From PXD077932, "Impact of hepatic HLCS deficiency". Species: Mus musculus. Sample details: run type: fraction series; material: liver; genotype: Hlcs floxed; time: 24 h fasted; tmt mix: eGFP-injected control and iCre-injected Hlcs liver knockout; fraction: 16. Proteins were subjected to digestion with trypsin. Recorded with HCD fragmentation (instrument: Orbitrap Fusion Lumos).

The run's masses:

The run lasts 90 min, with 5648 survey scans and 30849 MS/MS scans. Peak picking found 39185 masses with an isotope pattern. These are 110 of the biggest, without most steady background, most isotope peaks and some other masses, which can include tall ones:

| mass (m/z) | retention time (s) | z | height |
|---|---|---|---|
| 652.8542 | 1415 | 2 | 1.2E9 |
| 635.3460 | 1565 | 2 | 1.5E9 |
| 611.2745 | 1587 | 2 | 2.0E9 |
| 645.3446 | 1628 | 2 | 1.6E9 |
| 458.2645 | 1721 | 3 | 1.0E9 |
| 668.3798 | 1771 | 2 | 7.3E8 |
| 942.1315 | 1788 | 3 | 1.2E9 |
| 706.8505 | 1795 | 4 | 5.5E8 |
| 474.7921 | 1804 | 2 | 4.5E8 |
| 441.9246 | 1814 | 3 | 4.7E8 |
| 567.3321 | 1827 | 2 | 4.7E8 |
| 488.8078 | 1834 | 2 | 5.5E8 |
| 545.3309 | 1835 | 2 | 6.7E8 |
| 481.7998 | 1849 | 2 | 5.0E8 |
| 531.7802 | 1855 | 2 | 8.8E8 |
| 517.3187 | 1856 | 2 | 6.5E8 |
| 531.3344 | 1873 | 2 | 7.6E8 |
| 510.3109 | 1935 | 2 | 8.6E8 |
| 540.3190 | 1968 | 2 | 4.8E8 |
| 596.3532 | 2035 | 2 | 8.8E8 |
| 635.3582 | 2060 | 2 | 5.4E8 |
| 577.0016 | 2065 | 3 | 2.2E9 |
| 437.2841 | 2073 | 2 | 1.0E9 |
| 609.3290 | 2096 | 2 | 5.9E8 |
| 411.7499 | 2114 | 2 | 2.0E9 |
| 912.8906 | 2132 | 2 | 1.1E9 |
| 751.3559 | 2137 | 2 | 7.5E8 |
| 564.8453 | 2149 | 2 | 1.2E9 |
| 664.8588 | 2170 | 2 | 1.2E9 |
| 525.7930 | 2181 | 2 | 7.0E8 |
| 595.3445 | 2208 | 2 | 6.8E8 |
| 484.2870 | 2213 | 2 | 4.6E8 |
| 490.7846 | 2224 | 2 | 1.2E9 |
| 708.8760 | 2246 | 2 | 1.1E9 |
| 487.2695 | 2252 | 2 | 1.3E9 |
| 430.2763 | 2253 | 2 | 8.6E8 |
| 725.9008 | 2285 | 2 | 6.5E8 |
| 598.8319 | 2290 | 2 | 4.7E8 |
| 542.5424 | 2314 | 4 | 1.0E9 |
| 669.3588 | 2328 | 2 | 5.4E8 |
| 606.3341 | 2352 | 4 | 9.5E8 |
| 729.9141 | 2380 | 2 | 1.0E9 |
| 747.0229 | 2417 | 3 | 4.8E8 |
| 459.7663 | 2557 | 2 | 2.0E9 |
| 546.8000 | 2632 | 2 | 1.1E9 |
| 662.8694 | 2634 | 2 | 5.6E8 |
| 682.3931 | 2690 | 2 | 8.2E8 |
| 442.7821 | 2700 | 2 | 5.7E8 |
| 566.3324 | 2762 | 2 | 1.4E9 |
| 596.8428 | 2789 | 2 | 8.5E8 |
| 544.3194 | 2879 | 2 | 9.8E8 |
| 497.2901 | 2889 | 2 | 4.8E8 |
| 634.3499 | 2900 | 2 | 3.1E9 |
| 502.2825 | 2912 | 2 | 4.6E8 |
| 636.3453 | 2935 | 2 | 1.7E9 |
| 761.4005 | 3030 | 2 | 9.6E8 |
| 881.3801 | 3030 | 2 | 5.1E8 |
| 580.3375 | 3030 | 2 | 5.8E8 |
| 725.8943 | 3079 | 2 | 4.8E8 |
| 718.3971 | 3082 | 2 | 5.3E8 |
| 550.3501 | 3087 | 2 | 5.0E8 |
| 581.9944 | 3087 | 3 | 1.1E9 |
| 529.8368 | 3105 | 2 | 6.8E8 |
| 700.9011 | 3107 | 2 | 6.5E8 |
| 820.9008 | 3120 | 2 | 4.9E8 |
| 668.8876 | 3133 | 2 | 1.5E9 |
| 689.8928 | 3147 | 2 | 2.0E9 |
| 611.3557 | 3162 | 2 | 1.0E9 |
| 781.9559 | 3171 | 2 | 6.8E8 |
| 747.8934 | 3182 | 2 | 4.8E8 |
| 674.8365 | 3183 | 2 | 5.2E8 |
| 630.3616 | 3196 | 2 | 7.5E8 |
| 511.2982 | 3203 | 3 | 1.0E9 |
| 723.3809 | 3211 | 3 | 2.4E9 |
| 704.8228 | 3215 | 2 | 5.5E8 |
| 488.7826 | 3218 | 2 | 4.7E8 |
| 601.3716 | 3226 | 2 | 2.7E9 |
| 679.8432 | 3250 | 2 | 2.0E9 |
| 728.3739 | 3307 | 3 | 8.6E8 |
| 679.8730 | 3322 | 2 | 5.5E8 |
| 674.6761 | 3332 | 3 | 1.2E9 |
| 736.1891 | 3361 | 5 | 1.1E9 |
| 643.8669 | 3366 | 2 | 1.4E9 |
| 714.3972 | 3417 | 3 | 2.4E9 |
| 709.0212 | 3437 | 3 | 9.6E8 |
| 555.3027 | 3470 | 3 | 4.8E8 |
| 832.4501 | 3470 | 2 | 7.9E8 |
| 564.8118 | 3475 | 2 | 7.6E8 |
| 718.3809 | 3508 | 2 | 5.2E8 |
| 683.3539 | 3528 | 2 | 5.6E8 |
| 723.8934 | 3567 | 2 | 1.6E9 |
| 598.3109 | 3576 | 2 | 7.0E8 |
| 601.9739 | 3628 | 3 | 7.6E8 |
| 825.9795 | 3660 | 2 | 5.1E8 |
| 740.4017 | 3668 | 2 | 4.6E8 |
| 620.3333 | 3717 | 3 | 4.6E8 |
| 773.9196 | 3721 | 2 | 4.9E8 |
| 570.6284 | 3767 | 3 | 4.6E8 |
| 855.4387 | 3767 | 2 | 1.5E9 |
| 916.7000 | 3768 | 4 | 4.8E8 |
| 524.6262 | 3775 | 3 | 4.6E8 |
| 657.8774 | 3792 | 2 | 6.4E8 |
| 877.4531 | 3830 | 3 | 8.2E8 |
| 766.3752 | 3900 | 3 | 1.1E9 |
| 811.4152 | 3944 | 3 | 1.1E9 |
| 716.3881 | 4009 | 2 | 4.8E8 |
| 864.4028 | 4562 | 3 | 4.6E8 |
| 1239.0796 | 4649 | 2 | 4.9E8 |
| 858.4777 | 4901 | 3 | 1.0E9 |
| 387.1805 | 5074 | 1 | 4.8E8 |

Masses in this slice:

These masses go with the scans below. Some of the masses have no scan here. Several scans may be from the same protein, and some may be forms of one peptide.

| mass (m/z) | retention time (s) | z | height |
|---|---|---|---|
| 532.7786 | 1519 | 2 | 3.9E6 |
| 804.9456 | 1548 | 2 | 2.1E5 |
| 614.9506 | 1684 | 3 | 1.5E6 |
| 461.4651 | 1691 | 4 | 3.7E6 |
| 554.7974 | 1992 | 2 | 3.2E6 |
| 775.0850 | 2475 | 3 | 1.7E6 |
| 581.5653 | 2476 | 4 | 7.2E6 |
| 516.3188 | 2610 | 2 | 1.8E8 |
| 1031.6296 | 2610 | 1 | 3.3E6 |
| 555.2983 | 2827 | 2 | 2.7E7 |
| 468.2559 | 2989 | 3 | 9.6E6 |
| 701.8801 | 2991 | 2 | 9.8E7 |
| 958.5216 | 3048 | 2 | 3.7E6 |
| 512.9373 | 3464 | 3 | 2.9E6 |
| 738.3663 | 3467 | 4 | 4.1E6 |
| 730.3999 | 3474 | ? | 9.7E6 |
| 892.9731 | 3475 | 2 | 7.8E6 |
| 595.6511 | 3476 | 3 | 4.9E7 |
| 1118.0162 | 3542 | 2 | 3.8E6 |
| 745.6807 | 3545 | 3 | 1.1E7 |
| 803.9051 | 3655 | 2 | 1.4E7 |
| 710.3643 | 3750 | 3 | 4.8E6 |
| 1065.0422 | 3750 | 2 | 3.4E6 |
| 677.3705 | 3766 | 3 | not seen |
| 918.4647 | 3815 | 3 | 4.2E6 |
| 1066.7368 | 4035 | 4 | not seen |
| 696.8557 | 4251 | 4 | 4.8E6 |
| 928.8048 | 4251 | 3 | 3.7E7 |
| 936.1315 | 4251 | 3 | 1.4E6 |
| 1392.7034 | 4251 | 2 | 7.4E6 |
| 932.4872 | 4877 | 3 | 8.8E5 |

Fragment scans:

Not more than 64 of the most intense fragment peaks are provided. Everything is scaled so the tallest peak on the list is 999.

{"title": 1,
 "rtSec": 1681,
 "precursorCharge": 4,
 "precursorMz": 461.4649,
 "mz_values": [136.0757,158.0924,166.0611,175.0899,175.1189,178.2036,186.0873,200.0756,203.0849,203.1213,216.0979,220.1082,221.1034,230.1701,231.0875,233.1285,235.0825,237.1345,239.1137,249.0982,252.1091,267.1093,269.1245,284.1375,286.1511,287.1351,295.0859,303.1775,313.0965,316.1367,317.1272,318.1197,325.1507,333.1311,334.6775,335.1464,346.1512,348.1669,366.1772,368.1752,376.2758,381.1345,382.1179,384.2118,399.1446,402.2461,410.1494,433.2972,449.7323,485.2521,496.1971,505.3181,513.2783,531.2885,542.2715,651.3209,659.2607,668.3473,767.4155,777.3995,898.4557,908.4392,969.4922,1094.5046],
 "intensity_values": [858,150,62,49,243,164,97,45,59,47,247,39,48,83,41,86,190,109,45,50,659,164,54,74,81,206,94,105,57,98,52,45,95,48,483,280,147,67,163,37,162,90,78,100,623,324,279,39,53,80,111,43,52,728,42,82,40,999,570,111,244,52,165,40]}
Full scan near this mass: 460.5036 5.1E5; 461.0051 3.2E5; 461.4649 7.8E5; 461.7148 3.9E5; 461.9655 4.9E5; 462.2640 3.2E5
What each peak is: 175.1189 = y1 +R | 303.1775 = y2 +Q | 402.2461 = y3 +V | 531.2885 = y4 +E | 668.3473 = y5 +H | 334.6775 = y5^2+ | 767.4155 = y6 +V | 384.2118 = y6^2+ | 898.4557 = y7 +M | 449.7323 = y7^2+ | 969.4922 = y8 +A | 485.2521 = y8^2+ | 542.2715 = y9^2+ +N | 252.1091 = b2 +NH | 399.1446 = b3 +M[Oxidation] | 200.0756 = b3^2+ | 496.1971 = b4 +P | 659.2607 = b5 +Y | 158.0924 = y1-17 | 286.1511 = y2-17 | 513.2783 = y4-18 | 651.3209 = y5-17 | 235.0825 = b2-17 | 335.1464 = b3-64 | 381.1345 = b3-18 | 382.1179 = b3-17 | 175.0899 = AM-28 internal | 186.0873 = NA internal | 203.0849 = AM internal | 216.0979 = TN internal | 237.1345 = VH internal | 239.1137 = HE-28 internal | 249.0982 = HE-18 internal | 267.1093 = HE internal | 269.1245 = TNA-18 internal | 287.1351 = TNA internal | 317.1272 = NAM internal | 348.1669 = VHE-18 internal | 366.1772 = VHE internal | 368.1752 = MVH internal | 136.0757 = imm(Y)
Rank 1: NHM[Oxidation]PYTNAMVHEVQR
Probability: 99%
Other candidates: none found
Protein: Cytochrome P450 2C40 (Cyp2c40, P56657)

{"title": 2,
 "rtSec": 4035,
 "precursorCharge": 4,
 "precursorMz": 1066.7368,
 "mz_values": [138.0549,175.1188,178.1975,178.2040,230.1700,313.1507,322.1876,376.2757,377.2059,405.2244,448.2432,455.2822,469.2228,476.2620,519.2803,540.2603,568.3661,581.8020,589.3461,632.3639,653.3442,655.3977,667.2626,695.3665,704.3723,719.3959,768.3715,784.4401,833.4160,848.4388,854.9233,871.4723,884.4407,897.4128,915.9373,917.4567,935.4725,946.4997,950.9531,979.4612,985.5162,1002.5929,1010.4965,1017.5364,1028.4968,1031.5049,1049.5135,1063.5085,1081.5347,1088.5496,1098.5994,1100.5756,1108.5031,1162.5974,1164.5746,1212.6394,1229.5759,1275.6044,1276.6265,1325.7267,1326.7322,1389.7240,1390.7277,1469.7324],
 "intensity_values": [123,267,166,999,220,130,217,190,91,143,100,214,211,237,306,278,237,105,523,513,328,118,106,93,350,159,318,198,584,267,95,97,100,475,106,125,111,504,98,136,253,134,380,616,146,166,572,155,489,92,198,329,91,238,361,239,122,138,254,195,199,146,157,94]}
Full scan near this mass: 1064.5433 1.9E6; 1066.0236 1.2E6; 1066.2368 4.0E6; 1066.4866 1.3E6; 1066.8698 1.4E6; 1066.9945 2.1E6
What each peak is: none
Rank 1: not identified

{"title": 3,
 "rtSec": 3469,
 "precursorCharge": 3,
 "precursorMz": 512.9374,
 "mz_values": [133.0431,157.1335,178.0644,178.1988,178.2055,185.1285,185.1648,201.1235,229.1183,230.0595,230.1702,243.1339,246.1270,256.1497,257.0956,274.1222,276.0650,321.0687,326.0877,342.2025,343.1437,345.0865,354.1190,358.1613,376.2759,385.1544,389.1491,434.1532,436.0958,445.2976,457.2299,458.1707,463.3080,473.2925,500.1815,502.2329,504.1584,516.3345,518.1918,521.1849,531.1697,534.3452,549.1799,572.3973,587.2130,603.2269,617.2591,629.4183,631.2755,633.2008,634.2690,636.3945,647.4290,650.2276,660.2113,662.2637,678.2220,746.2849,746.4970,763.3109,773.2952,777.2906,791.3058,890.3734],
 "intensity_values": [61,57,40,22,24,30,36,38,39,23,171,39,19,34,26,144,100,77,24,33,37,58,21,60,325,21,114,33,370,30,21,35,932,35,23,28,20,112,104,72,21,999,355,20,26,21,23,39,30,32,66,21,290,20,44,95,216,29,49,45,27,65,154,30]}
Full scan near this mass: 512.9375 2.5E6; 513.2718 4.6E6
What each peak is: 376.2759 = y1 +K[TMT6plex] | 463.3080 = y2 +S | 534.3452 = y3 +A | 647.4290 = y4 +L | 746.4970 = y5 +V | 274.1222 = b2 +IC[Carbamidomethyl] | 434.1532 = b3 +C[Carbamidomethyl] | 549.1799 = b4 +D | 662.2637 = b5 +L | 791.3058 = b6 +E | 890.3734 = b7 +V | 445.2976 = y2-18 | 516.3345 = y3-18 | 629.4183 = y4-18 | 531.1697 = b4-18 | 773.2952 = b6-18 | 246.1270 = a2 | 521.1849 = a4 | 634.2690 = a5 | 763.3109 = a6 | 157.1335 = LA-28 internal | 185.1285 = LA internal | 201.1235 = DL-28 internal | 229.1183 = DL internal | 243.1339 = LE internal | 276.0650 = C[Carbamidomethyl]D internal | 321.0687 = C[Carbamidomethyl]C[Carbamidomethyl] internal | 342.2025 = LEV internal | 358.1613 = DLE internal | 389.1491 = C[Carbamidomethyl]DL internal | 436.0958 = C[Carbamidomethyl]C[Carbamidomethyl]D internal | 457.2299 = DLEV internal | 518.1918 = C[Carbamidomethyl]DLE internal | 133.0431 = imm(C(cam)) | 230.1702 = whole tag
Rank 1: IC[Carbamidomethyl]C[Carbamidomethyl]DLEVLASK[TMT6plex]
Probability: 99%
Other candidates: none found
Protein: Propionyl-CoA carboxylase beta chain, mitochondrial (Pccb, Q99MN9)

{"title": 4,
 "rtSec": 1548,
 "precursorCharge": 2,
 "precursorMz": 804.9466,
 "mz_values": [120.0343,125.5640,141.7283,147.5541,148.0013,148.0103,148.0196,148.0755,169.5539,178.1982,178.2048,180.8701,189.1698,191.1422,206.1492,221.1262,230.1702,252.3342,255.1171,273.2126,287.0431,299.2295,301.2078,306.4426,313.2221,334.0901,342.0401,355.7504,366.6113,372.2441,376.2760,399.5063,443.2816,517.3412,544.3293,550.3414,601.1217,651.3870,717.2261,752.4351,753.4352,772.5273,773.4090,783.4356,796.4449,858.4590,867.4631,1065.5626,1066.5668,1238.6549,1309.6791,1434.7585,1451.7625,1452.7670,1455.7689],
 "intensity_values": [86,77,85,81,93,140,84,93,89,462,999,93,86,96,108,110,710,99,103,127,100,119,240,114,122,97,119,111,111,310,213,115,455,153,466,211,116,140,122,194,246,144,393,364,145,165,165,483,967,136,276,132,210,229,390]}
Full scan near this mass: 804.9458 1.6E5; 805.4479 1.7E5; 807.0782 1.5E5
What each peak is: 376.2760 = y1 +K[TMT6plex] | 550.3414 = y3 +SS | 651.3870 = y4 +T | 752.4351 = y5 +T | 867.4631 = y6 +D | 1065.5626 = y8 +PT | 301.2078 = b1 +[TMT6plex]-A | 372.2441 = b2 +A | 443.2816 = b3 +A | 544.3293 = b4 +T | 273.2126 = a1 | 230.1702 = whole tag
Rank 1: [TMT6plex]-AAATPTDTTSSK[TMT6plex]
Probability: 99%
Other candidates: none found
Protein: Ras-responsive element-binding protein 1 (Rreb1, Q3UH06)

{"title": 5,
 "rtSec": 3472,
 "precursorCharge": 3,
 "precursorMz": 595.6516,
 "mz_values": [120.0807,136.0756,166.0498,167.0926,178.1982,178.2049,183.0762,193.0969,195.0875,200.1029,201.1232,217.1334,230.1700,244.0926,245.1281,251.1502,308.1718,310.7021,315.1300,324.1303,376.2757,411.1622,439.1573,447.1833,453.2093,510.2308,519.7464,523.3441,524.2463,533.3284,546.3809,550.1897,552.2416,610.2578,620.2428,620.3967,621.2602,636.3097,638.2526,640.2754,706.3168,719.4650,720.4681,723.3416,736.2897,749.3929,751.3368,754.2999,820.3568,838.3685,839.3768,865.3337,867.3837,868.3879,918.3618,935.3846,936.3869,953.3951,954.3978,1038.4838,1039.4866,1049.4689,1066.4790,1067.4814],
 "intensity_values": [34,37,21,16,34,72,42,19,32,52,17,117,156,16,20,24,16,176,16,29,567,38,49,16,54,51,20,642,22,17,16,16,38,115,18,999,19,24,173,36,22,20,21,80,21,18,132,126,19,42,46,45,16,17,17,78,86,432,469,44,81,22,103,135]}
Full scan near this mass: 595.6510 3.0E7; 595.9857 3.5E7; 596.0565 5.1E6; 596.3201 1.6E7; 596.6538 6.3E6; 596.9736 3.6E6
What each peak is: 376.2757 = y1 +K[TMT6plex] | 523.3441 = y2 +F | 620.3967 = y3 +P | 310.7021 = y3^2+ | 719.4650 = y4 +V | 200.1029 = b2 +AQ | 315.1300 = b3 +D | 638.2526 = b6 +EGH | 751.3368 = b7 +L | 838.3685 = b8 +S | 953.3951 = b9 +D | 1066.4790 = b10 +I | 183.0762 = b2-17 | 620.2428 = b6-18 | 820.3568 = b8-18 | 935.3846 = b9-18 | 610.2578 = a6 | 723.3416 = a7 | 1038.4838 = a10 | 167.0926 = GH-28 internal | 195.0875 = GH internal | 201.1232 = LS internal | 217.1334 = PF-28 internal | 244.0926 = QD internal | 245.1281 = PF internal | 251.1502 = HL internal | 308.1718 = GHL internal | 324.1303 = EGH internal | 439.1573 = DEGH internal | 453.2093 = HLSD internal | 120.0807 = imm(F) | 230.1700 = whole tag | 936.3869 = b9-18 M+1 | 954.3978 = b9 M+1 | 1067.4814 = b10 M+1
Rank 1: AQDEGHLSDIVPFK[TMT6plex]
Probability: 99%
Other candidates: none found
Protein: Trifunctional enzyme subunit beta, mitochondrial (Hadhb, Q99JY0)

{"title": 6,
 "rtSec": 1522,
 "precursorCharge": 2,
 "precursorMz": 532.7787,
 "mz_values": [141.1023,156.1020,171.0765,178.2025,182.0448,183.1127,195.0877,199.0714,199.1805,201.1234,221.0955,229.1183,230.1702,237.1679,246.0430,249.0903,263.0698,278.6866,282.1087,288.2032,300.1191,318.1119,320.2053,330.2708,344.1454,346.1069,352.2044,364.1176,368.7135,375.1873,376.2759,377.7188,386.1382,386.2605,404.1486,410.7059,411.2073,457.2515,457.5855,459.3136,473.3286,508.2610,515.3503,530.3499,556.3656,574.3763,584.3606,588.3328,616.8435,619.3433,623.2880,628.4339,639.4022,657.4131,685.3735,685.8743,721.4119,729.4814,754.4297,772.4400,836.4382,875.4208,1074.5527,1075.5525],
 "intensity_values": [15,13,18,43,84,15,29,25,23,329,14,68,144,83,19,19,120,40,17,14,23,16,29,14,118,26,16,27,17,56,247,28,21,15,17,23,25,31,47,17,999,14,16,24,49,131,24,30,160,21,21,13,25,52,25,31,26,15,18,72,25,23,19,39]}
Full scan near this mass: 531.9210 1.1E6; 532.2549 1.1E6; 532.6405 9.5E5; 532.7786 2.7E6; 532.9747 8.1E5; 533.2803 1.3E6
What each peak is: 376.2759 = y1 +K[TMT6plex] | 473.3286 = y2 +P | 574.3763 = y3 +T | 721.4119 = y4 +M[Oxidation] | 836.4382 = y5 +D | 229.1183 = b2 +DI | 344.1454 = b3 +D | 556.3656 = y3-18 | 657.4131 = y4-64 | 352.2044 = y4-18^2+ | 772.4400 = y5-64 | 201.1234 = a2 | 221.0955 = M[Oxidation]T-28 internal | 249.0903 = M[Oxidation]T internal | 263.0698 = DM[Oxidation] internal | 346.1069 = DM[Oxidation]T-18 internal | 364.1176 = DM[Oxidation]T internal | 230.1702 = whole tag
Rank 1: DIDM[Oxidation]TPK[TMT6plex]
Probability: 99%
Other candidates: none found
Protein: Cytochrome P450 2C40 (Cyp2c40, P56657)

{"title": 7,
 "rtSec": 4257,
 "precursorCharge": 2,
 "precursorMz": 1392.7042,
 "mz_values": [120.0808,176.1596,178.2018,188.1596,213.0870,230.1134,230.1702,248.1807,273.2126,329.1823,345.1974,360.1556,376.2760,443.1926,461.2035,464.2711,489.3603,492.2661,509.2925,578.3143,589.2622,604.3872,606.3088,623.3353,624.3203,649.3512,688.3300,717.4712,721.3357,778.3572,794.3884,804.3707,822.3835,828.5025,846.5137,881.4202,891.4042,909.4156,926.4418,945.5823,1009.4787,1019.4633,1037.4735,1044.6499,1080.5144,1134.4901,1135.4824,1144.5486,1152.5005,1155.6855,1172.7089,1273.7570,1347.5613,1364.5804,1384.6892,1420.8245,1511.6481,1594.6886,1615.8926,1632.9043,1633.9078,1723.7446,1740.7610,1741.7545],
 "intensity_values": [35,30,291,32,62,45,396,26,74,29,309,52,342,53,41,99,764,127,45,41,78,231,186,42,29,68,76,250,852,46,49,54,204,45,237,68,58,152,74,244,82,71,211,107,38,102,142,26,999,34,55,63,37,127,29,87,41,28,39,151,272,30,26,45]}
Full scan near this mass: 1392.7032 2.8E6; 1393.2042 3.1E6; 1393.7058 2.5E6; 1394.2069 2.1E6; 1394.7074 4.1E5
What each peak is: 376.2760 = y1 +K[TMT6plex] | 489.3603 = y2 +L | 604.3872 = y3 +D | 717.4712 = y4 +L | 846.5137 = y5 +E | 945.5823 = y6 +V | 1044.6499 = y7 +V | 1172.7089 = y8 +Q | 1273.7570 = y9 +T | 1420.8245 = y10 +F | 1632.9043 = y12 +PD | 345.1974 = b1 +[TMT6plex]-D | 492.2661 = b2 +F | 606.3088 = b3 +N | 721.3357 = b4 +D | 822.3835 = b5 +T | 909.4156 = b6 +S | 1037.4735 = b7 +Q | 1152.5005 = b8 +D | 1364.5804 = b10 +PD | 1511.6481 = b11 +F | 1740.7610 = b13 +TQ | 828.5025 = y5-18 | 1155.6855 = y8-17 | 1615.8926 = y12-17 | 804.3707 = b5-18 | 891.4042 = b6-18 | 1019.4633 = b7-18 | 1134.4901 = b8-18 | 1135.4824 = b8-17 | 1347.5613 = b10-17 | 1594.6886 = b12-18 | 464.2711 = a2 | 578.3143 = a3 | 794.3884 = a5 | 881.4202 = a6 | 1009.4787 = a7 | 213.0870 = DP internal | 230.1134 = TQ internal | 329.1823 = TQV internal | 360.1556 = PDF internal | 461.2035 = PDFT internal | 589.2622 = PDFTQ internal | 688.3300 = PDFTQV internal | 120.0808 = imm(F) | 230.1702 = whole tag | 1633.9078 = y12 M+1 | 1741.7545 = b13 M+1
Rank 1: [TMT6plex]-DFNDTSQDPDFTQVVELDLK[TMT6plex]
Probability: 99%
Other candidates: none found
Protein: Cytoplasmic aconitate hydratase (Aco1, P28271)

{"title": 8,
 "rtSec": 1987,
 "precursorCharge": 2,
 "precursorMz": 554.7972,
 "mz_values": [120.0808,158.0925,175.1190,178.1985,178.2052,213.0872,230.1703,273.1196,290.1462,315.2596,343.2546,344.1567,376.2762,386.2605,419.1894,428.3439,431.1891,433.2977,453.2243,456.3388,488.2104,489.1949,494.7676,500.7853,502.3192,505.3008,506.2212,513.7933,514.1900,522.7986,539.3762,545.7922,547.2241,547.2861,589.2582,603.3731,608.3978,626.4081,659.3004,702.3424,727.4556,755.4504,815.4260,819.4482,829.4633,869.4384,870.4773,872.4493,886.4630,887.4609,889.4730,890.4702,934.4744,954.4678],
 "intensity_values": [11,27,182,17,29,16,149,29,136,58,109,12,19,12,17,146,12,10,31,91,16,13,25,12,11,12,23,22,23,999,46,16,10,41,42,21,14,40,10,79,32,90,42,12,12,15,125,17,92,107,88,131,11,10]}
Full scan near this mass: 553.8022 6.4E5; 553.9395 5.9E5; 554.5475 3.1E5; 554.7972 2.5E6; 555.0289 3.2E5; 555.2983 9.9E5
What each peak is: 175.1190 = y1 +R | 290.1462 = y2 +D | 419.1894 = y3 +E | 506.2212 = y4 +S | 343.2546 = b1 +[TMT6plex]-L | 456.3388 = b2 +I | 603.3731 = b3 +M[Oxidation] | 819.4482 = b5 +SE | 934.4744 = b6 +D | 158.0925 = y1-17 | 273.1196 = y2-17 | 488.2104 = y4-18 | 489.1949 = y4-17 | 589.2582 = y5-64 | 702.3424 = y6-64 | 539.3762 = b3-64 | 626.4081 = b4-64 | 755.4504 = b5-64 | 870.4773 = b6-64 | 315.2596 = a1 | 428.3439 = a2 | 522.7986 = precursor-64^2+ | 545.7922 = precursor-18^2+ | 230.1703 = whole tag
Rank 1: [TMT6plex]-LIM[Oxidation]SEDR
Probability: 99%
Other candidates: none found
Protein: Trifunctional enzyme subunit beta, mitochondrial (Hadhb, Q99JY0)

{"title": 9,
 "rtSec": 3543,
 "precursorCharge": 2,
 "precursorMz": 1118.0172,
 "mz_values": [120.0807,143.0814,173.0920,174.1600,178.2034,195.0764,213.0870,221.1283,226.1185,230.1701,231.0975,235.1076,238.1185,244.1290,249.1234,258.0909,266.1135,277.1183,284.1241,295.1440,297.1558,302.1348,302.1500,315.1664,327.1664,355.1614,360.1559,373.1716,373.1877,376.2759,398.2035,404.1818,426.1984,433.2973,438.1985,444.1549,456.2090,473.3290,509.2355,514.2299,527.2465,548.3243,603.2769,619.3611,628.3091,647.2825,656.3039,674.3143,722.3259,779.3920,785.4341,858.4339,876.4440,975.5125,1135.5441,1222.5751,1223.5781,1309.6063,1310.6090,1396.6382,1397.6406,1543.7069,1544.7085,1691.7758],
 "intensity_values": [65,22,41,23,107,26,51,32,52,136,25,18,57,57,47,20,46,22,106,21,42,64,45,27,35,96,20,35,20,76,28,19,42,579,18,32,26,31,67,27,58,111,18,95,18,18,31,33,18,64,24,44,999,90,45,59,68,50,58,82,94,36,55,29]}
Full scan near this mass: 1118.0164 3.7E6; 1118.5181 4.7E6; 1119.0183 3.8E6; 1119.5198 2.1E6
What each peak is: 376.2759 = y1 +K[TMT6plex] | 433.2973 = y2 +G | 548.3243 = y3 +D | 619.3611 = y4 +A | 779.3920 = y5 +C[Carbamidomethyl] | 876.4440 = y6 +P | 975.5125 = y7 +V | 1135.5441 = y8 +C[Carbamidomethyl] | 1222.5751 = y9 +S | 1309.6063 = y10 +S | 1396.6382 = y11 +S | 1543.7069 = y12 +F | 231.0975 = b2 +ET | 302.1348 = b3 +A | 373.1716 = b4 +A | 858.4339 = y6-18 | 603.2769 = y9-17^2+ | 213.0870 = b2-18 | 284.1241 = b3-18 | 355.1614 = b4-18 | 426.1984 = b5-18 | 527.2465 = b6-18 | 674.3143 = b7-18 | 143.0814 = AA internal | 173.0920 = TA internal | 221.1283 = TF-28 internal | 226.1185 = TAA-18 internal | 235.1076 = FS internal | 244.1290 = TAA internal | 249.1234 = TF internal | 258.0909 = PC[Carbamidomethyl] internal | 295.1440 = FF internal | 315.1664 = TAAA internal | 444.1549 = PC[Carbamidomethyl]AD internal | 120.0807 = imm(F) | 230.1701 = whole tag | 1223.5781 = y9 M+1 | 1310.6090 = y10 M+1 | 1397.6406 = y11 M+1 | 1544.7085 = y12 M+1
Rank 1: ETAAATFFSSSC[Carbamidomethyl]VPC[Carbamidomethyl]ADGK[TMT6plex]
Probability: 99%
Other candidates: none found
Protein: Inhibitor of carbonic anhydrase (Inhca, Q9DBD0)

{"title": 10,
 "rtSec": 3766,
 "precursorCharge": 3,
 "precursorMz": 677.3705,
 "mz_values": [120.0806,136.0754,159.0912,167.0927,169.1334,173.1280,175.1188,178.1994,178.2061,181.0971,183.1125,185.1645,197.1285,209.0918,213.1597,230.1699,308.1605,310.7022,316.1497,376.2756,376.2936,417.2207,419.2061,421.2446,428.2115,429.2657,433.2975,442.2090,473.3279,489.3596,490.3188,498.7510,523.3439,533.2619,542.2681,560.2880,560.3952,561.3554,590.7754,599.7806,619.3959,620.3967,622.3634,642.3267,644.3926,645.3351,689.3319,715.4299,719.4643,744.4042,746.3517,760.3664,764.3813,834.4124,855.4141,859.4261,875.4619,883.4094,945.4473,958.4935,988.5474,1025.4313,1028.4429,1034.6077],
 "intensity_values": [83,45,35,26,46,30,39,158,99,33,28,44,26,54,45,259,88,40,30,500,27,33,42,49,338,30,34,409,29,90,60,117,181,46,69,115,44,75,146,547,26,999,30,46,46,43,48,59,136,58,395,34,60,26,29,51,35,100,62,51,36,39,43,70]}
What each peak is: none
Rank 1: unknown

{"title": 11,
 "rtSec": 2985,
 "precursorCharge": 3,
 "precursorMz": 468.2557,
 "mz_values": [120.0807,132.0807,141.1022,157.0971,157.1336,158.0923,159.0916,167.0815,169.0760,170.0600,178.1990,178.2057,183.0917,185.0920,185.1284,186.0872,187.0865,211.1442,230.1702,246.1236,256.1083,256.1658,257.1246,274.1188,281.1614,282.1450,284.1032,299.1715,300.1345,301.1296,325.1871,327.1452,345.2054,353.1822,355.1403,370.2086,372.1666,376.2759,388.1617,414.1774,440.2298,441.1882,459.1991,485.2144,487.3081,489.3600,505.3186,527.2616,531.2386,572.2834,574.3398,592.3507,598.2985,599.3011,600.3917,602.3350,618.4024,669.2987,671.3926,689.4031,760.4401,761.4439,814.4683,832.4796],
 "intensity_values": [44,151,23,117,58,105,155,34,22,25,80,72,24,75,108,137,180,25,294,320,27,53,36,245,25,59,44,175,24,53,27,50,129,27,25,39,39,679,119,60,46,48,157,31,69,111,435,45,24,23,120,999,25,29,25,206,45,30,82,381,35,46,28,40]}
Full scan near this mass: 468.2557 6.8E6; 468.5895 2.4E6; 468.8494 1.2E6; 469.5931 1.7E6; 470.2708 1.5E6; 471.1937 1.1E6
What each peak is: 376.2759 = y1 +K[TMT6plex] | 505.3186 = y2 +E | 592.3507 = y3 +S | 689.4031 = y4 +P | 345.2054 = y4^2+ | 760.4401 = y5 +A | 274.1188 = b2 +SW | 388.1617 = b3 +N | 459.1991 = b4 +A | 572.2834 = b5 +L | 487.3081 = y2-18 | 574.3398 = y3-18 | 671.3926 = y4-18 | 256.1083 = b2-18 | 441.1882 = b4-18 | 246.1236 = a2 | 157.0971 = PS-28 internal | 157.1336 = AL-28 internal | 158.0923 = NA-28 internal | 167.0815 = PS-18 internal | 185.0920 = PS internal | 185.1284 = AL internal | 186.0872 = NA internal | 256.1658 = ALA internal | 299.1715 = NAL internal | 301.1296 = WN internal | 370.2086 = NALA internal | 372.1666 = WNA internal | 159.0916 = imm(W) | 230.1702 = whole tag
Rank 1: SWNALAAPSEK[TMT6plex]
Probability: 99%
Other candidates: none found
Protein: Cytoplasmic aconitate hydratase (Aco1, P28271)

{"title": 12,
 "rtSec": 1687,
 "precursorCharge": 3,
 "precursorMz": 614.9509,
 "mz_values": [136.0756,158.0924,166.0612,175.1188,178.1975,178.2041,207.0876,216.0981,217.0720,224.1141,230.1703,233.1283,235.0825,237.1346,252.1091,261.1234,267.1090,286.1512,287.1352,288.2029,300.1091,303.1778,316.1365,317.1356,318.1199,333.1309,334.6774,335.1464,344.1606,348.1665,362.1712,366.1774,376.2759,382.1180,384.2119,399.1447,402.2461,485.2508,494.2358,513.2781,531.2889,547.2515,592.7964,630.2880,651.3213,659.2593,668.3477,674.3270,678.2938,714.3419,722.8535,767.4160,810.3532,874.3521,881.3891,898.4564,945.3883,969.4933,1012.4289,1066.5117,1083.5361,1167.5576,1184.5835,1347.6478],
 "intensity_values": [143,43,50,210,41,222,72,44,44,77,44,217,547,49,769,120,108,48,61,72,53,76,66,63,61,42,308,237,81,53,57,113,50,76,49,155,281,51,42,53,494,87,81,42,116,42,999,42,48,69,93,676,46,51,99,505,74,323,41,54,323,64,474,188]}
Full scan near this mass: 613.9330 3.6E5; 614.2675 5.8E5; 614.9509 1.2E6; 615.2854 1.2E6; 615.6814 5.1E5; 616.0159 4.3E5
Same neutral mass as scan 1, in a different charge state and at about the same time. The peaks in common include scan 1's y4, y5, y5^2+, y6, y6^2+, y7, y8 and y8^2+.
What each peak is: 175.1188 = y1 +R | 303.1778 = y2 +Q | 402.2461 = y3 +V | 531.2889 = y4 +E | 668.3477 = y5 +H | 334.6774 = y5^2+ | 767.4160 = y6 +V | 384.2119 = y6^2+ | 898.4564 = y7 +M | 969.4933 = y8 +A | 485.2508 = y8^2+ | 1083.5361 = y9 +N | 1184.5835 = y10 +T | 592.7964 = y10^2+ | 1347.6478 = y11 +Y | 674.3270 = y11^2+ | 722.8535 = y12^2+ +P | 252.1091 = b2 +NH | 399.1447 = b3 +M[Oxidation] | 659.2593 = b5 +PY | 874.3521 = b7 +TN | 945.3883 = b8 +A | 158.0924 = y1-17 | 286.1512 = y2-17 | 513.2781 = y4-18 | 651.3213 = y5-17 | 1066.5117 = y9-17 | 1167.5576 = y10-17 | 714.3419 = y12-17^2+ | 235.0825 = b2-17 | 335.1464 = b3-64 | 382.1180 = b3-17 | 810.3532 = b7-64 | 881.3891 = b8-64 | 1012.4289 = b9-64 | 224.1141 = a2 | 216.0981 = TN internal | 233.1283 = PY-28 internal | 237.1346 = VH internal | 261.1234 = PY internal | 267.1090 = HE internal | 287.1352 = TNA internal | 344.1606 = PYT-18 internal | 348.1665 = VHE-18 internal | 362.1712 = PYT internal | 366.1774 = VHE internal | 494.2358 = HEVQ internal | 547.2515 = PYTNA internal | 678.2938 = PYTNAM internal | 136.0756 = imm(Y)
Rank 1: NHM[Oxidation]PYTNAMVHEVQR
Probability: 99%
Other candidates: none found
Protein: Cytochrome P450 2C40 (Cyp2c40, P56657)

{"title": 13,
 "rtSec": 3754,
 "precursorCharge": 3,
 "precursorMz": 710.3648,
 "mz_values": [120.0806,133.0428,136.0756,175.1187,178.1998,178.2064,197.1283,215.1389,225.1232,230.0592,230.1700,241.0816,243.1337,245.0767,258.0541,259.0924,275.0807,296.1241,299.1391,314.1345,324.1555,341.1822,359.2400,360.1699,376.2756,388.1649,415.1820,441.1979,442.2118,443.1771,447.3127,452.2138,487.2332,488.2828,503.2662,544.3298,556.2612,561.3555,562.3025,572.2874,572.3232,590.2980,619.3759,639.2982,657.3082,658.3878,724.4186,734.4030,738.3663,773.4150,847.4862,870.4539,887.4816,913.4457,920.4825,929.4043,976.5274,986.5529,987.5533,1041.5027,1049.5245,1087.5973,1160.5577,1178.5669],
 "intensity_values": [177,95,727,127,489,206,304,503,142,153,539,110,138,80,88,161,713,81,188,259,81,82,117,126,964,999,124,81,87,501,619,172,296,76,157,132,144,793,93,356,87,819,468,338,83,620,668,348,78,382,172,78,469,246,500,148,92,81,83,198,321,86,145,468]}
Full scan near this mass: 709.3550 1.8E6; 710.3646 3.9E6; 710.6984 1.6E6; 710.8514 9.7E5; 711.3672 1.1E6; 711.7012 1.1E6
What each peak is: 376.2756 = y1 +K[TMT6plex] | 447.3127 = y2 +A | 561.3555 = y3 +N | 724.4186 = y4 +Y | 887.4816 = y5 +Y | 986.5529 = y6 +V | 1087.5973 = y7 +T | 275.0807 = b2 +C[Carbamidomethyl]N | 388.1649 = b3 +L | 487.2332 = b4 +V | 929.4043 = b8 | 544.3298 = y3-17 | 870.4539 = y5-17 | 258.0541 = b2-17 | 133.0428 = a1 | 360.1699 = a3 | 197.1283 = VP internal | 215.1389 = IT internal | 225.1232 = EI-18 internal | 243.1337 = EI internal | 245.0767 = DE internal | 296.1241 = PTD-18 internal | 314.1345 = PTD internal | 443.1771 = PTDE internal | 556.2612 = PTDEI internal | 657.3082 = PTDEIT internal | 136.0756 = imm(Y) | 230.1700 = whole tag | 987.5533 = y6 M+1
Rank 1: C[Carbamidomethyl]NLVPTDEITVYYNAK[TMT6plex]
Probability: 99%
Other candidates: none found
Protein: Isoleucine--tRNA ligase, cytoplasmic (Iars1, Q8BU30)

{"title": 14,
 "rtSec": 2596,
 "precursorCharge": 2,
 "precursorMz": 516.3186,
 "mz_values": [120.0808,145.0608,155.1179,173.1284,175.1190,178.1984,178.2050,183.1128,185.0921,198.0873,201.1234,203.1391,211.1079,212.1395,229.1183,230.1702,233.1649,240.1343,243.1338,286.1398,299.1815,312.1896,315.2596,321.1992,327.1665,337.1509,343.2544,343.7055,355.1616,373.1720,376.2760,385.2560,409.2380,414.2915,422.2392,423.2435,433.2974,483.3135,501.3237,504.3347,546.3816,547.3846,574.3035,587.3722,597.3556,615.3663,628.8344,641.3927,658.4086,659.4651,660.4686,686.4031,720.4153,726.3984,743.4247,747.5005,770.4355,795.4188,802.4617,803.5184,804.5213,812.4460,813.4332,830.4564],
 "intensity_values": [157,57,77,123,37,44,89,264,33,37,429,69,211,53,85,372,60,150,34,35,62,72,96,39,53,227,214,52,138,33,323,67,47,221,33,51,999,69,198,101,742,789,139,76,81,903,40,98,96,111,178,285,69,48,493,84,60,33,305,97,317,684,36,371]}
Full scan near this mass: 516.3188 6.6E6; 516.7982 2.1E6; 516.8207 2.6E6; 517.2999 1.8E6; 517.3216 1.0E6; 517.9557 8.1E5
What each peak is: 376.2760 = y1 +K[TMT6plex] | 433.2974 = y2 +G | 546.3816 = y3 +I | 659.4651 = y4 +I | 803.5184 = y6 +GS | 229.1183 = b2 +EV | 286.1398 = b3 +G | 373.1720 = b4 +S | 211.1079 = b2-18 | 355.1616 = b4-18 | 201.1234 = a2 | 230.1702 = whole tag
Rank 1: EVGSIIGK[TMT6plex]
Probability: 99%
Other candidates: none found
Protein: Poly(rC)-binding protein 1 (Pcbp1, P60335) (or a close relative)

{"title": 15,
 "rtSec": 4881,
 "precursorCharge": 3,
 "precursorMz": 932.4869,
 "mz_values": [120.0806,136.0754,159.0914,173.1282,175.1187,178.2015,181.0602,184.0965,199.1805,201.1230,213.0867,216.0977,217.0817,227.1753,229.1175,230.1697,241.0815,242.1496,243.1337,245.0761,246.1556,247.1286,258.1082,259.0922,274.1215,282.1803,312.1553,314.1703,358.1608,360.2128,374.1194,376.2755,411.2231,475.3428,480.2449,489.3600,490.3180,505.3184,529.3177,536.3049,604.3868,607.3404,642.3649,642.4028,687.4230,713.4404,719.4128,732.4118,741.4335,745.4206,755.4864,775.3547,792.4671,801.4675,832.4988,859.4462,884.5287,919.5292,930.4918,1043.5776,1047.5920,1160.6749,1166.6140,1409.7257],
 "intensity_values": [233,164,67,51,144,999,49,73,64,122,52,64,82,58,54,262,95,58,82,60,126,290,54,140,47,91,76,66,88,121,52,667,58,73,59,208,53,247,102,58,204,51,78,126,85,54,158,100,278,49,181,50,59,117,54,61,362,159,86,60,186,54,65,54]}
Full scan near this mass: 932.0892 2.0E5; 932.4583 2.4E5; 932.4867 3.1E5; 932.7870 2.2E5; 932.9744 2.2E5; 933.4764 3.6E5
What each peak is: 376.2755 = y1 +K[TMT6plex] | 489.3600 = y2 +L | 604.3868 = y3 +D | 719.4128 = y4 +D | 360.2128 = y4^2+ | 832.4988 = y5 +I | 919.5292 = y6 +S | 529.3177 = b3 +[TMT6plex]-ALD | 642.4028 = b4 +L | 755.4864 = b5 +L | 884.5287 = b6 +E | 1047.5920 = b7 +Y | 1160.6749 = b8 +I | 358.1608 = IDE internal | 374.1194 = DEE internal | 136.0754 = imm(Y) | 230.1697 = whole tag
Rank 1: [TMT6plex]-ALDLLEYIDEEEDVSIDDLK[TMT6plex]
Probability: 99%
Other candidates: none found
Protein: Nuclear pore complex protein Nup133 (Nup133, Q8R0G9)

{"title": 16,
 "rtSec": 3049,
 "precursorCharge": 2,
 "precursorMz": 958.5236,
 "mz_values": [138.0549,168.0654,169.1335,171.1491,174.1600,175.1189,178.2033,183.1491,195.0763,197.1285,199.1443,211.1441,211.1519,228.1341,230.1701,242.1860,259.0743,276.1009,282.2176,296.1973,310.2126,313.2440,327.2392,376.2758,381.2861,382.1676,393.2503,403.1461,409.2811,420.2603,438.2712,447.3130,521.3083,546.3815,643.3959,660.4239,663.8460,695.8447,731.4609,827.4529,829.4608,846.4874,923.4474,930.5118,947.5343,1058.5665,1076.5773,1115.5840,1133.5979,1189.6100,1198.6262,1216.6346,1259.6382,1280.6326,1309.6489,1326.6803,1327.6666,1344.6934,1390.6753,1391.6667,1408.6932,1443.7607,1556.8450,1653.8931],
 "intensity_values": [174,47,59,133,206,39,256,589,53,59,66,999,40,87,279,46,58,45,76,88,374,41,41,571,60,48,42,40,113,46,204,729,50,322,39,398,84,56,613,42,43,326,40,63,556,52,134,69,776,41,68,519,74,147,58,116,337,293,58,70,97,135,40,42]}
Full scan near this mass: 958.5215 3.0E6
What each peak is: 376.2758 = y1 +K[TMT6plex] | 447.3130 = y2 +A | 546.3815 = y3 +V | 660.4239 = y4 +N | 731.4609 = y5 +A | 846.4874 = y6 +D | 947.5343 = y7 +T | 1076.5773 = y8 +E | 1133.5979 = y9 +G | 1280.6326 = y10 +M[Oxidation] | 1408.6932 = y11 +Q | 199.1443 = b2 +VV | 296.1973 = b3 +P | 409.2811 = b4 +L | 643.3959 = y4-17 | 829.4608 = y6-17 | 930.5118 = y7-17 | 1058.5665 = y8-18 | 1115.5840 = y9-18 | 1216.6346 = y10-64 | 1344.6934 = y11-64 | 1390.6753 = y11-18 | 1391.6667 = y11-17 | 695.8447 = y11-18^2+ | 1443.7607 = y12-64 | 1556.8450 = y13-64 | 1653.8931 = y14-64 | 171.1491 = a2 | 381.2861 = a4 | 169.1335 = VP-28 internal | 183.1491 = PL-28 internal | 197.1285 = VP internal | 211.1441 = PL internal | 228.1341 = VQ internal | 276.1009 = QM[Oxidation] internal | 310.2126 = VPL internal | 403.1461 = GETD internal | 438.2712 = PLVQ internal | 230.1701 = whole tag
Rank 1: VVPLVQM[Oxidation]GETDANVAK[TMT6plex]
Probability: 99%
Other candidates: none found
Protein: Corrinoid adenosyltransferase MMAB (Mmab, Q9D273)

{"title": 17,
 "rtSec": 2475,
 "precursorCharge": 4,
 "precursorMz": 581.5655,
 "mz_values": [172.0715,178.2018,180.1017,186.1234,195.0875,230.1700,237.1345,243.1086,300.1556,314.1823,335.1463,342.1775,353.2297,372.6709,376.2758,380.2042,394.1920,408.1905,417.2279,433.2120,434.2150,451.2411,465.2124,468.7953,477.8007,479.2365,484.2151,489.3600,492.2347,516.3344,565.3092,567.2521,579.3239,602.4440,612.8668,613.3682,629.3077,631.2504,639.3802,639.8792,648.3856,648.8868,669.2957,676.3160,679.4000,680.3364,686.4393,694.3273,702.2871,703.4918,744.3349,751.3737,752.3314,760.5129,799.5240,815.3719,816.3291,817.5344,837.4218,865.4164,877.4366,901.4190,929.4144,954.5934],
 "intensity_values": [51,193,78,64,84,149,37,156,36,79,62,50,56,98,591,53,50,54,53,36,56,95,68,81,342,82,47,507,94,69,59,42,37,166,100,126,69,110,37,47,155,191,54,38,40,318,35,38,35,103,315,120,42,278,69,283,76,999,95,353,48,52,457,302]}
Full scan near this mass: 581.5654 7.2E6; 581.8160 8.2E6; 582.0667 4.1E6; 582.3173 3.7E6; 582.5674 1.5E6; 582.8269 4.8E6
What each peak is: 376.2758 = y1 +K[TMT6plex] | 489.3600 = y2 +L | 602.4440 = y3 +I | 703.4918 = y4 +T | 760.5129 = y5 +G | 817.5344 = y6 +G | 954.5934 = y7 +H | 477.8007 = y7^2+ | 612.8668 = y10^2+ +GNV | 648.3856 = y11^2+ +A | 417.2279 = b3 +IM[Oxidation]R | 629.3077 = b5 +PD | 744.3349 = b6 +D | 372.6709 = b6^2+ | 815.3719 = b7 +A | 408.1905 = b7^2+ | 929.4144 = b8 +N | 465.2124 = b8^2+ | 799.5240 = y6-18 | 468.7953 = y7-18^2+ | 639.3802 = y11-18^2+ | 353.2297 = b3-64 | 565.3092 = b5-64 | 680.3364 = b6-64 | 751.3737 = b7-64 | 865.4164 = b8-64 | 901.4190 = a8 | 172.0715 = GN internal | 195.0875 = HG internal | 237.1345 = VH internal | 243.1086 = AGN internal | 342.1775 = NVAG internal | 484.2151 = RPDD internal | 230.1700 = whole tag | 613.3682 = y10^2+ M+1 | 639.8792 = y11-18^2+ M+1 | 648.8868 = y11^2+ M+1
Rank 1: IM[Oxidation]RPDDANVAGNVHGGTILK[TMT6plex]
Probability: 99%
Other candidates: none found
Protein: Cytosolic acyl coenzyme A thioester hydrolase (Acot7, Q91V12)

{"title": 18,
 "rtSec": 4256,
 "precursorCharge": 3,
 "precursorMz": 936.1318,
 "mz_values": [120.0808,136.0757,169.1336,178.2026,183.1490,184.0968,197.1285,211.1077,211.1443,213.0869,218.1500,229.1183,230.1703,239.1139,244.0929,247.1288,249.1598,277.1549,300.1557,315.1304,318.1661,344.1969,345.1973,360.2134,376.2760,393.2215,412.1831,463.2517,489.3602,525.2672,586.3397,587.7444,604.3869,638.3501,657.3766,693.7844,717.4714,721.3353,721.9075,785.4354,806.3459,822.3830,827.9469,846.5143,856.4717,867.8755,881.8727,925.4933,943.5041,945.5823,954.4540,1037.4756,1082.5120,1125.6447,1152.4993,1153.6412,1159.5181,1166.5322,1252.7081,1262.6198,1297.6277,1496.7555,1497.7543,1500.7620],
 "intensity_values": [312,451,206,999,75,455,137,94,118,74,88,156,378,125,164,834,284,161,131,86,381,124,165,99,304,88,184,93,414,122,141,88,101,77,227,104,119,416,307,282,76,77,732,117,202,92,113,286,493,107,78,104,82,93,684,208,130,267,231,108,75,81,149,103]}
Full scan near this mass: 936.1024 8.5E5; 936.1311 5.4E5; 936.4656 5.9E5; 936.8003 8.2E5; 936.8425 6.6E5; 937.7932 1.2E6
Relative to scan 7, this peptide measures about 21.98 Da heavier. The peaks in common include that scan's b7, b8, y1, y2, y3, y4, y5 and y6.
What each peak is: 376.2760 = y1 +K[TMT6plex] | 489.3602 = y2 +L | 604.3869 = y3 +D | 717.4714 = y4 +L | 846.5143 = y5 +E | 945.5823 = y6 +V | 827.9469 = y12^2+ | 345.1973 = b1 +[TMT6plex]-D | 721.3353 = b4 +FND | 822.3830 = b5 +T | 1037.4756 = b7 +SQ | 1152.4993 = b8 +D | 120.0808 = imm(F) | 230.1703 = whole tag
Rank 1: [TMT6plex]-DFNDTSQDPDFTQVVELDLK[TMT6plex] plus a sodium ion in place of a proton (+21.982 Da), site not determined
Probability: 90%
Other candidates: none found
Protein: Cytoplasmic aconitate hydratase (Aco1, P28271)

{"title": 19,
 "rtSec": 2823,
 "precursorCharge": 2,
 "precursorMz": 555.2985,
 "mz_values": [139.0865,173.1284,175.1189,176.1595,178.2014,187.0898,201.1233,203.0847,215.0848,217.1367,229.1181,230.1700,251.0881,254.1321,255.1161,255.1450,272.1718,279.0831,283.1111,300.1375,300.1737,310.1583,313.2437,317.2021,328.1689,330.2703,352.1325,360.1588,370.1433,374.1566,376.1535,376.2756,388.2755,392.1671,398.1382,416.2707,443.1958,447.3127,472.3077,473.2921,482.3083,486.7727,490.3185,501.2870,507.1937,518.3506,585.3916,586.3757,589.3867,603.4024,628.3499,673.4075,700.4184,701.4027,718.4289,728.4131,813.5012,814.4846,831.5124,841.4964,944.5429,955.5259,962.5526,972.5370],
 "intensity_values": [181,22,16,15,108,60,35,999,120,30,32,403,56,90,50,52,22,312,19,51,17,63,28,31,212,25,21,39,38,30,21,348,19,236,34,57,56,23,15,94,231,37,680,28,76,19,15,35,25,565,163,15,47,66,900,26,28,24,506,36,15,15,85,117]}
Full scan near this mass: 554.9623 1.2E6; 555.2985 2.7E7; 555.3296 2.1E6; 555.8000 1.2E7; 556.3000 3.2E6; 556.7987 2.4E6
What each peak is: 376.2756 = y1 +K[TMT6plex] | 490.3185 = y2 +N | 603.4024 = y3 +L | 718.4289 = y4 +D | 831.5124 = y5 +L | 962.5526 = y6 +M | 279.0831 = b2 +M[Oxidation]M | 392.1671 = b3 +L | 507.1937 = b4 +D | 472.3077 = y2-18 | 473.2921 = y2-17 | 585.3916 = y3-18 | 586.3757 = y3-17 | 700.4184 = y4-18 | 701.4027 = y4-17 | 813.5012 = y5-18 | 814.4846 = y5-17 | 944.5429 = y6-18 | 215.0848 = b2-64 | 328.1689 = b3-64 | 374.1566 = b3-18 | 443.1958 = b4-64 | 251.0881 = a2 | 201.1233 = LD-28 internal | 229.1181 = LD internal | 360.1588 = MLD internal | 230.1700 = whole tag
Rank 1: M[Oxidation]MLDLNK[TMT6plex]
Probability: 98%
Other candidates: none found
Protein: Trifunctional enzyme subunit beta, mitochondrial (Hadhb, Q99JY0)

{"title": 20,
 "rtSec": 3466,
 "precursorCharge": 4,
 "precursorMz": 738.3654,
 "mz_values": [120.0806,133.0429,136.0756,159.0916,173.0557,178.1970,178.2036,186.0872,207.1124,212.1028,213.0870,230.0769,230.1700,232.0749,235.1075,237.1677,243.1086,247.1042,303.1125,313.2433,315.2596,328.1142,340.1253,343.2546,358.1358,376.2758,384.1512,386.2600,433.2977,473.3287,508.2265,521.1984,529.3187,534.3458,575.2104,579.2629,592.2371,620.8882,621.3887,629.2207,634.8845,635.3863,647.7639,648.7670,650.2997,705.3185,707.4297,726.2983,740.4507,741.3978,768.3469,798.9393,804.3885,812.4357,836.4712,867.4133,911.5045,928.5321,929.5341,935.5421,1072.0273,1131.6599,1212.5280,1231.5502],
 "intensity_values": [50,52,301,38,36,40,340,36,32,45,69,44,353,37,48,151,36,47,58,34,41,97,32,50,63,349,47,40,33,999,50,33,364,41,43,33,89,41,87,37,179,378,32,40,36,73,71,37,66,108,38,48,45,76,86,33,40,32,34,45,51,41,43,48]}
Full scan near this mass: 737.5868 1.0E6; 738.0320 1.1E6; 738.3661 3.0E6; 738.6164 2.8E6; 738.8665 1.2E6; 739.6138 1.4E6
What each peak is: 376.2758 = y1 +K[TMT6plex] | 473.3287 = y2 +P | 237.1677 = y2^2+ | 707.4297 = y4 +AY | 836.4712 = y5 +E | 935.5421 = y6 +V | 173.0557 = b2 +DG | 230.0769 = b3 +G | 358.1358 = b4 +Q | 521.1984 = b5 +Y | 592.2371 = b6 +A | 705.3185 = b7 +L | 804.3885 = b8 +V | 1131.6599 = y8-64 | 340.1253 = b4-18 | 575.2104 = b6-17 | 1231.5502 = b13-17 | 186.0872 = GQ internal | 207.1124 = YA-28 internal | 232.0749 = AC[Carbamidomethyl] internal | 235.1075 = YA internal | 243.1086 = GGQ internal | 303.1125 = AAC[Carbamidomethyl] internal | 133.0429 = imm(C(cam)) | 136.0756 = imm(Y) | 230.1700 = whole tag
Rank 1: DGGQYALVAAC[Carbamidomethyl]AAGGQGHAM[Oxidation]IVEAYPK[TMT6plex]
Probability: 85%
Other candidates: none found
Protein: Trifunctional enzyme subunit beta, mitochondrial (Hadhb, Q99JY0)

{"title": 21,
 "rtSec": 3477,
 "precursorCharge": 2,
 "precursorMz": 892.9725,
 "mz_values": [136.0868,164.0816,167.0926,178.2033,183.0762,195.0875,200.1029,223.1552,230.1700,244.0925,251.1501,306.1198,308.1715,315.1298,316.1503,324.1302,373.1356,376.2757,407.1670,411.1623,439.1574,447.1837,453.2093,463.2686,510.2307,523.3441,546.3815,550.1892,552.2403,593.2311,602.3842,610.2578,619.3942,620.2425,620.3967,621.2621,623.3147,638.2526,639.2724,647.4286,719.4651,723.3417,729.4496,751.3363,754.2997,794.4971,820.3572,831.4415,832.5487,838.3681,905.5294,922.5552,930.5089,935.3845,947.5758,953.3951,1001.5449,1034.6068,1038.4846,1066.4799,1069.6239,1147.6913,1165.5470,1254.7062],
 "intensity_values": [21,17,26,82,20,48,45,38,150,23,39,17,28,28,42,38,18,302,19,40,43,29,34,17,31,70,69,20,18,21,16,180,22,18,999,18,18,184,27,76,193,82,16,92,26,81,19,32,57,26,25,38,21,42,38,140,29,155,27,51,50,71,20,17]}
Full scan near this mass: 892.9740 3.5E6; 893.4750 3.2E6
The same neutral mass as scan 5, in a different charge state and at about the same time. The peaks in common include that scan's b7, b8, b9, b10, y1, y2, y3 and y4.
What each peak is: 376.2757 = y1 +K[TMT6plex] | 523.3441 = y2 +F | 620.3967 = y3 +P | 719.4651 = y4 +V | 832.5487 = y5 +I | 947.5758 = y6 +D | 1034.6068 = y7 +S | 1147.6913 = y8 +L | 200.1029 = b2 +AQ | 315.1298 = b3 +D | 638.2526 = b6 +EGH | 751.3363 = b7 +L | 838.3681 = b8 +S | 953.3951 = b9 +D | 1066.4799 = b10 +I | 1165.5470 = b11 +V | 602.3842 = y3-18 | 183.0762 = b2-17 | 620.2425 = b6-18 | 820.3572 = b8-18 | 935.3845 = b9-18 | 610.2578 = a6 | 723.3417 = a7 | 1038.4846 = a10 | 167.0926 = GH-28 internal | 195.0875 = GH internal | 223.1552 = HL-28 internal | 244.0925 = QD internal | 251.1501 = HL internal | 306.1198 = EGH-18 internal | 308.1715 = GHL internal | 316.1503 = LSD internal | 324.1302 = EGH internal | 373.1356 = QDE internal | 439.1574 = DEGH internal | 453.2093 = HLSD internal | 230.1700 = whole tag
Rank 1: AQDEGHLSDIVPFK[TMT6plex]
Probability: 99%
Other candidates: none found
Protein: Trifunctional enzyme subunit beta, mitochondrial (Hadhb, Q99JY0)

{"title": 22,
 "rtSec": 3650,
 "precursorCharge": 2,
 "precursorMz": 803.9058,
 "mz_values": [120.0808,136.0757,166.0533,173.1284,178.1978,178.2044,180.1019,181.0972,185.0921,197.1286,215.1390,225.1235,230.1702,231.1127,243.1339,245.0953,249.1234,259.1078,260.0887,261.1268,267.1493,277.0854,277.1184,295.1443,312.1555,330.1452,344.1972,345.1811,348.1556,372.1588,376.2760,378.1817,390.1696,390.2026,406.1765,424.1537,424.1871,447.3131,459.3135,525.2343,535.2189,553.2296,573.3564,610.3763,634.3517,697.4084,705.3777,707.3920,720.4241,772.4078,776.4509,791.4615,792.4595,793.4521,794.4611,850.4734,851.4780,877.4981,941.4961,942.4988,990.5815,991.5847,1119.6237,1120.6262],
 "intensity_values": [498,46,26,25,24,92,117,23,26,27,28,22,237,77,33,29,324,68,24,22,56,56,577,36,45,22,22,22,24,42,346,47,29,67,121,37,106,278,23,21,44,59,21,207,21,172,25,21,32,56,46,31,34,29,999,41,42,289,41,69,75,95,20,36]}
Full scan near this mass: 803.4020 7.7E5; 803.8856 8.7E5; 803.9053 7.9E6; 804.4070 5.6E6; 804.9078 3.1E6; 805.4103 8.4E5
What each peak is: 376.2760 = y1 +K[TMT6plex] | 447.3131 = y2 +A | 610.3763 = y3 +Y | 697.4084 = y4 +S | 794.4611 = y5 +P | 941.4961 = y6 +M[Oxidation] | 277.1184 = b2 +EF | 424.1871 = b3 +F | 553.2296 = b4 +E | 776.4509 = y5-18 | 877.4981 = y6-64 | 990.5815 = y7-64 | 1119.6237 = y8-64 | 259.1078 = b2-18 | 406.1765 = b3-18 | 535.2189 = b4-18 | 249.1234 = a2 | 525.2343 = a4 | 185.0921 = PS internal | 215.1390 = EI-28 internal | 225.1235 = EI-18 internal | 243.1339 = EI internal | 245.0953 = M[Oxidation]P internal | 261.1268 = IM[Oxidation] internal | 267.1493 = FF-28 internal | 295.1443 = FF internal | 330.1452 = PSY-18 internal | 348.1556 = PSY internal | 372.1588 = EIM[Oxidation]-18 internal | 390.1696 = EIM[Oxidation] internal | 390.2026 = FEI internal | 120.0808 = imm(F) | 136.0757 = imm(Y) | 230.1702 = whole tag
Rank 1: EFFEIM[Oxidation]PSYAK[TMT6plex]
Probability: 99%
Other candidates: none found
Protein: Propionyl-CoA carboxylase beta chain, mitochondrial (Pccb, Q99MN9)

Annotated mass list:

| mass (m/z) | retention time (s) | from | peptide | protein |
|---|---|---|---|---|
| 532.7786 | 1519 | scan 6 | DIDM[Oxidation]TPK[TMT6plex] | Cyp2c40 |
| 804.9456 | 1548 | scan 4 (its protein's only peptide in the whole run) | [TMT6plex]-AAATPTDTTSSK[TMT6plex] | Rreb1 (rests on one peptide) |
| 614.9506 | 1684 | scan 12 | NHM[Oxidation]PYTNAMVHEVQR | Cyp2c40 |
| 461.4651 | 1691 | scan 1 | NHM[Oxidation]PYTNAMVHEVQR | Cyp2c40 |
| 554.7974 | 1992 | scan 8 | [TMT6plex]-LIM[Oxidation]SEDR | Hadhb |
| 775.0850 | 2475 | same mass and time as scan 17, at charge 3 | IM[Oxidation]RPDDANVAGNVHGGTILK[TMT6plex] | Acot7 |
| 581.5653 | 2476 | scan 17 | IM[Oxidation]RPDDANVAGNVHGGTILK[TMT6plex] | Acot7 |
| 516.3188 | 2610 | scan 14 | EVGSIIGK[TMT6plex] | Pcbp1 (or a close relative) |
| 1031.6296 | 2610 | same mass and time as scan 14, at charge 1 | EVGSIIGK[TMT6plex] | Pcbp1 (or a close relative) |
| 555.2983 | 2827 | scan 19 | M[Oxidation]MLDLNK[TMT6plex] | Hadhb |
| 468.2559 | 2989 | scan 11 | SWNALAAPSEK[TMT6plex] | Aco1 |
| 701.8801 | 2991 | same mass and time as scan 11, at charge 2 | SWNALAAPSEK[TMT6plex] | Aco1 |
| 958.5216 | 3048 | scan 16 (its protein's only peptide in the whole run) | VVPLVQM[Oxidation]GETDANVAK[TMT6plex] | Mmab (rests on one peptide) |
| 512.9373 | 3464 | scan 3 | IC[Carbamidomethyl]C[Carbamidomethyl]DLEVLASK[TMT6plex] | Pccb |
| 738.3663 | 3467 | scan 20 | DGGQYALVAAC[Carbamidomethyl]AAGGQGHAM[Oxidation]IVEAYPK[TMT6plex] | Hadhb |
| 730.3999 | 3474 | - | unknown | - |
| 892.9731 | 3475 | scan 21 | AQDEGHLSDIVPFK[TMT6plex] | Hadhb |
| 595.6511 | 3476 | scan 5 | AQDEGHLSDIVPFK[TMT6plex] | Hadhb |
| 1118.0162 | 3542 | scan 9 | ETAAATFFSSSC[Carbamidomethyl]VPC[Carbamidomethyl]ADGK[TMT6plex] | Inhca |
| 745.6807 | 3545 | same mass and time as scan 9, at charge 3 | ETAAATFFSSSC[Carbamidomethyl]VPC[Carbamidomethyl]ADGK[TMT6plex] | Inhca |
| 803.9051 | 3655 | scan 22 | EFFEIM[Oxidation]PSYAK[TMT6plex] | Pccb |
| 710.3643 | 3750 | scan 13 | C[Carbamidomethyl]NLVPTDEITVYYNAK[TMT6plex] | Iars1 |
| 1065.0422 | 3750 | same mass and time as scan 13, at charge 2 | C[Carbamidomethyl]NLVPTDEITVYYNAK[TMT6plex] | Iars1 |
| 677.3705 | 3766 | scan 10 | unknown | - |
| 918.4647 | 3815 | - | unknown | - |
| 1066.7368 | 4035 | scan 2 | unknown | - |
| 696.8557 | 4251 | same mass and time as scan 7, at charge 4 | [TMT6plex]-DFNDTSQDPDFTQVVELDLK[TMT6plex] | Aco1 |
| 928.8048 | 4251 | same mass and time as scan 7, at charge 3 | [TMT6plex]-DFNDTSQDPDFTQVVELDLK[TMT6plex] | Aco1 |
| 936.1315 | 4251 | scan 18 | [TMT6plex]-DFNDTSQDPDFTQVVELDLK[TMT6plex], carrying a sodium ion in place of a proton (+21.982 Da) at an undetermined site | Aco1 |
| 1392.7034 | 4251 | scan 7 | [TMT6plex]-DFNDTSQDPDFTQVVELDLK[TMT6plex] | Aco1 |
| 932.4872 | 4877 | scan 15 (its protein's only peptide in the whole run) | [TMT6plex]-ALDLLEYIDEEEDVSIDDLK[TMT6plex] | Nup133 (rests on one peptide) |

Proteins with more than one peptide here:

- Scans 1, 6 and 12: 2 peptides of Cytochrome P450 2C40 (Cyp2c40, P56657). These scans cover residues 343-357 and 466-472 of its 491 residues.
- Scans 3 and 22: 2 peptides of Propionyl-CoA carboxylase beta chain, mitochondrial (Pccb, Q99MN9). These scans cover residues 330-340 and 517-527 of its 541 residues.
- Scans 5, 8, 19, 20 and 21: 4 peptides of Trifunctional enzyme subunit beta, mitochondrial (Hadhb, Q99JY0). These scans cover residues 183-189, 256-269, 320-326 and 449-475 of its 475 residues.
- Scans 7, 11 and 18: 2 peptides of Cytoplasmic aconitate hydratase (Aco1, P28271). These scans cover residues 345-364 and 622-632 of its 889 residues.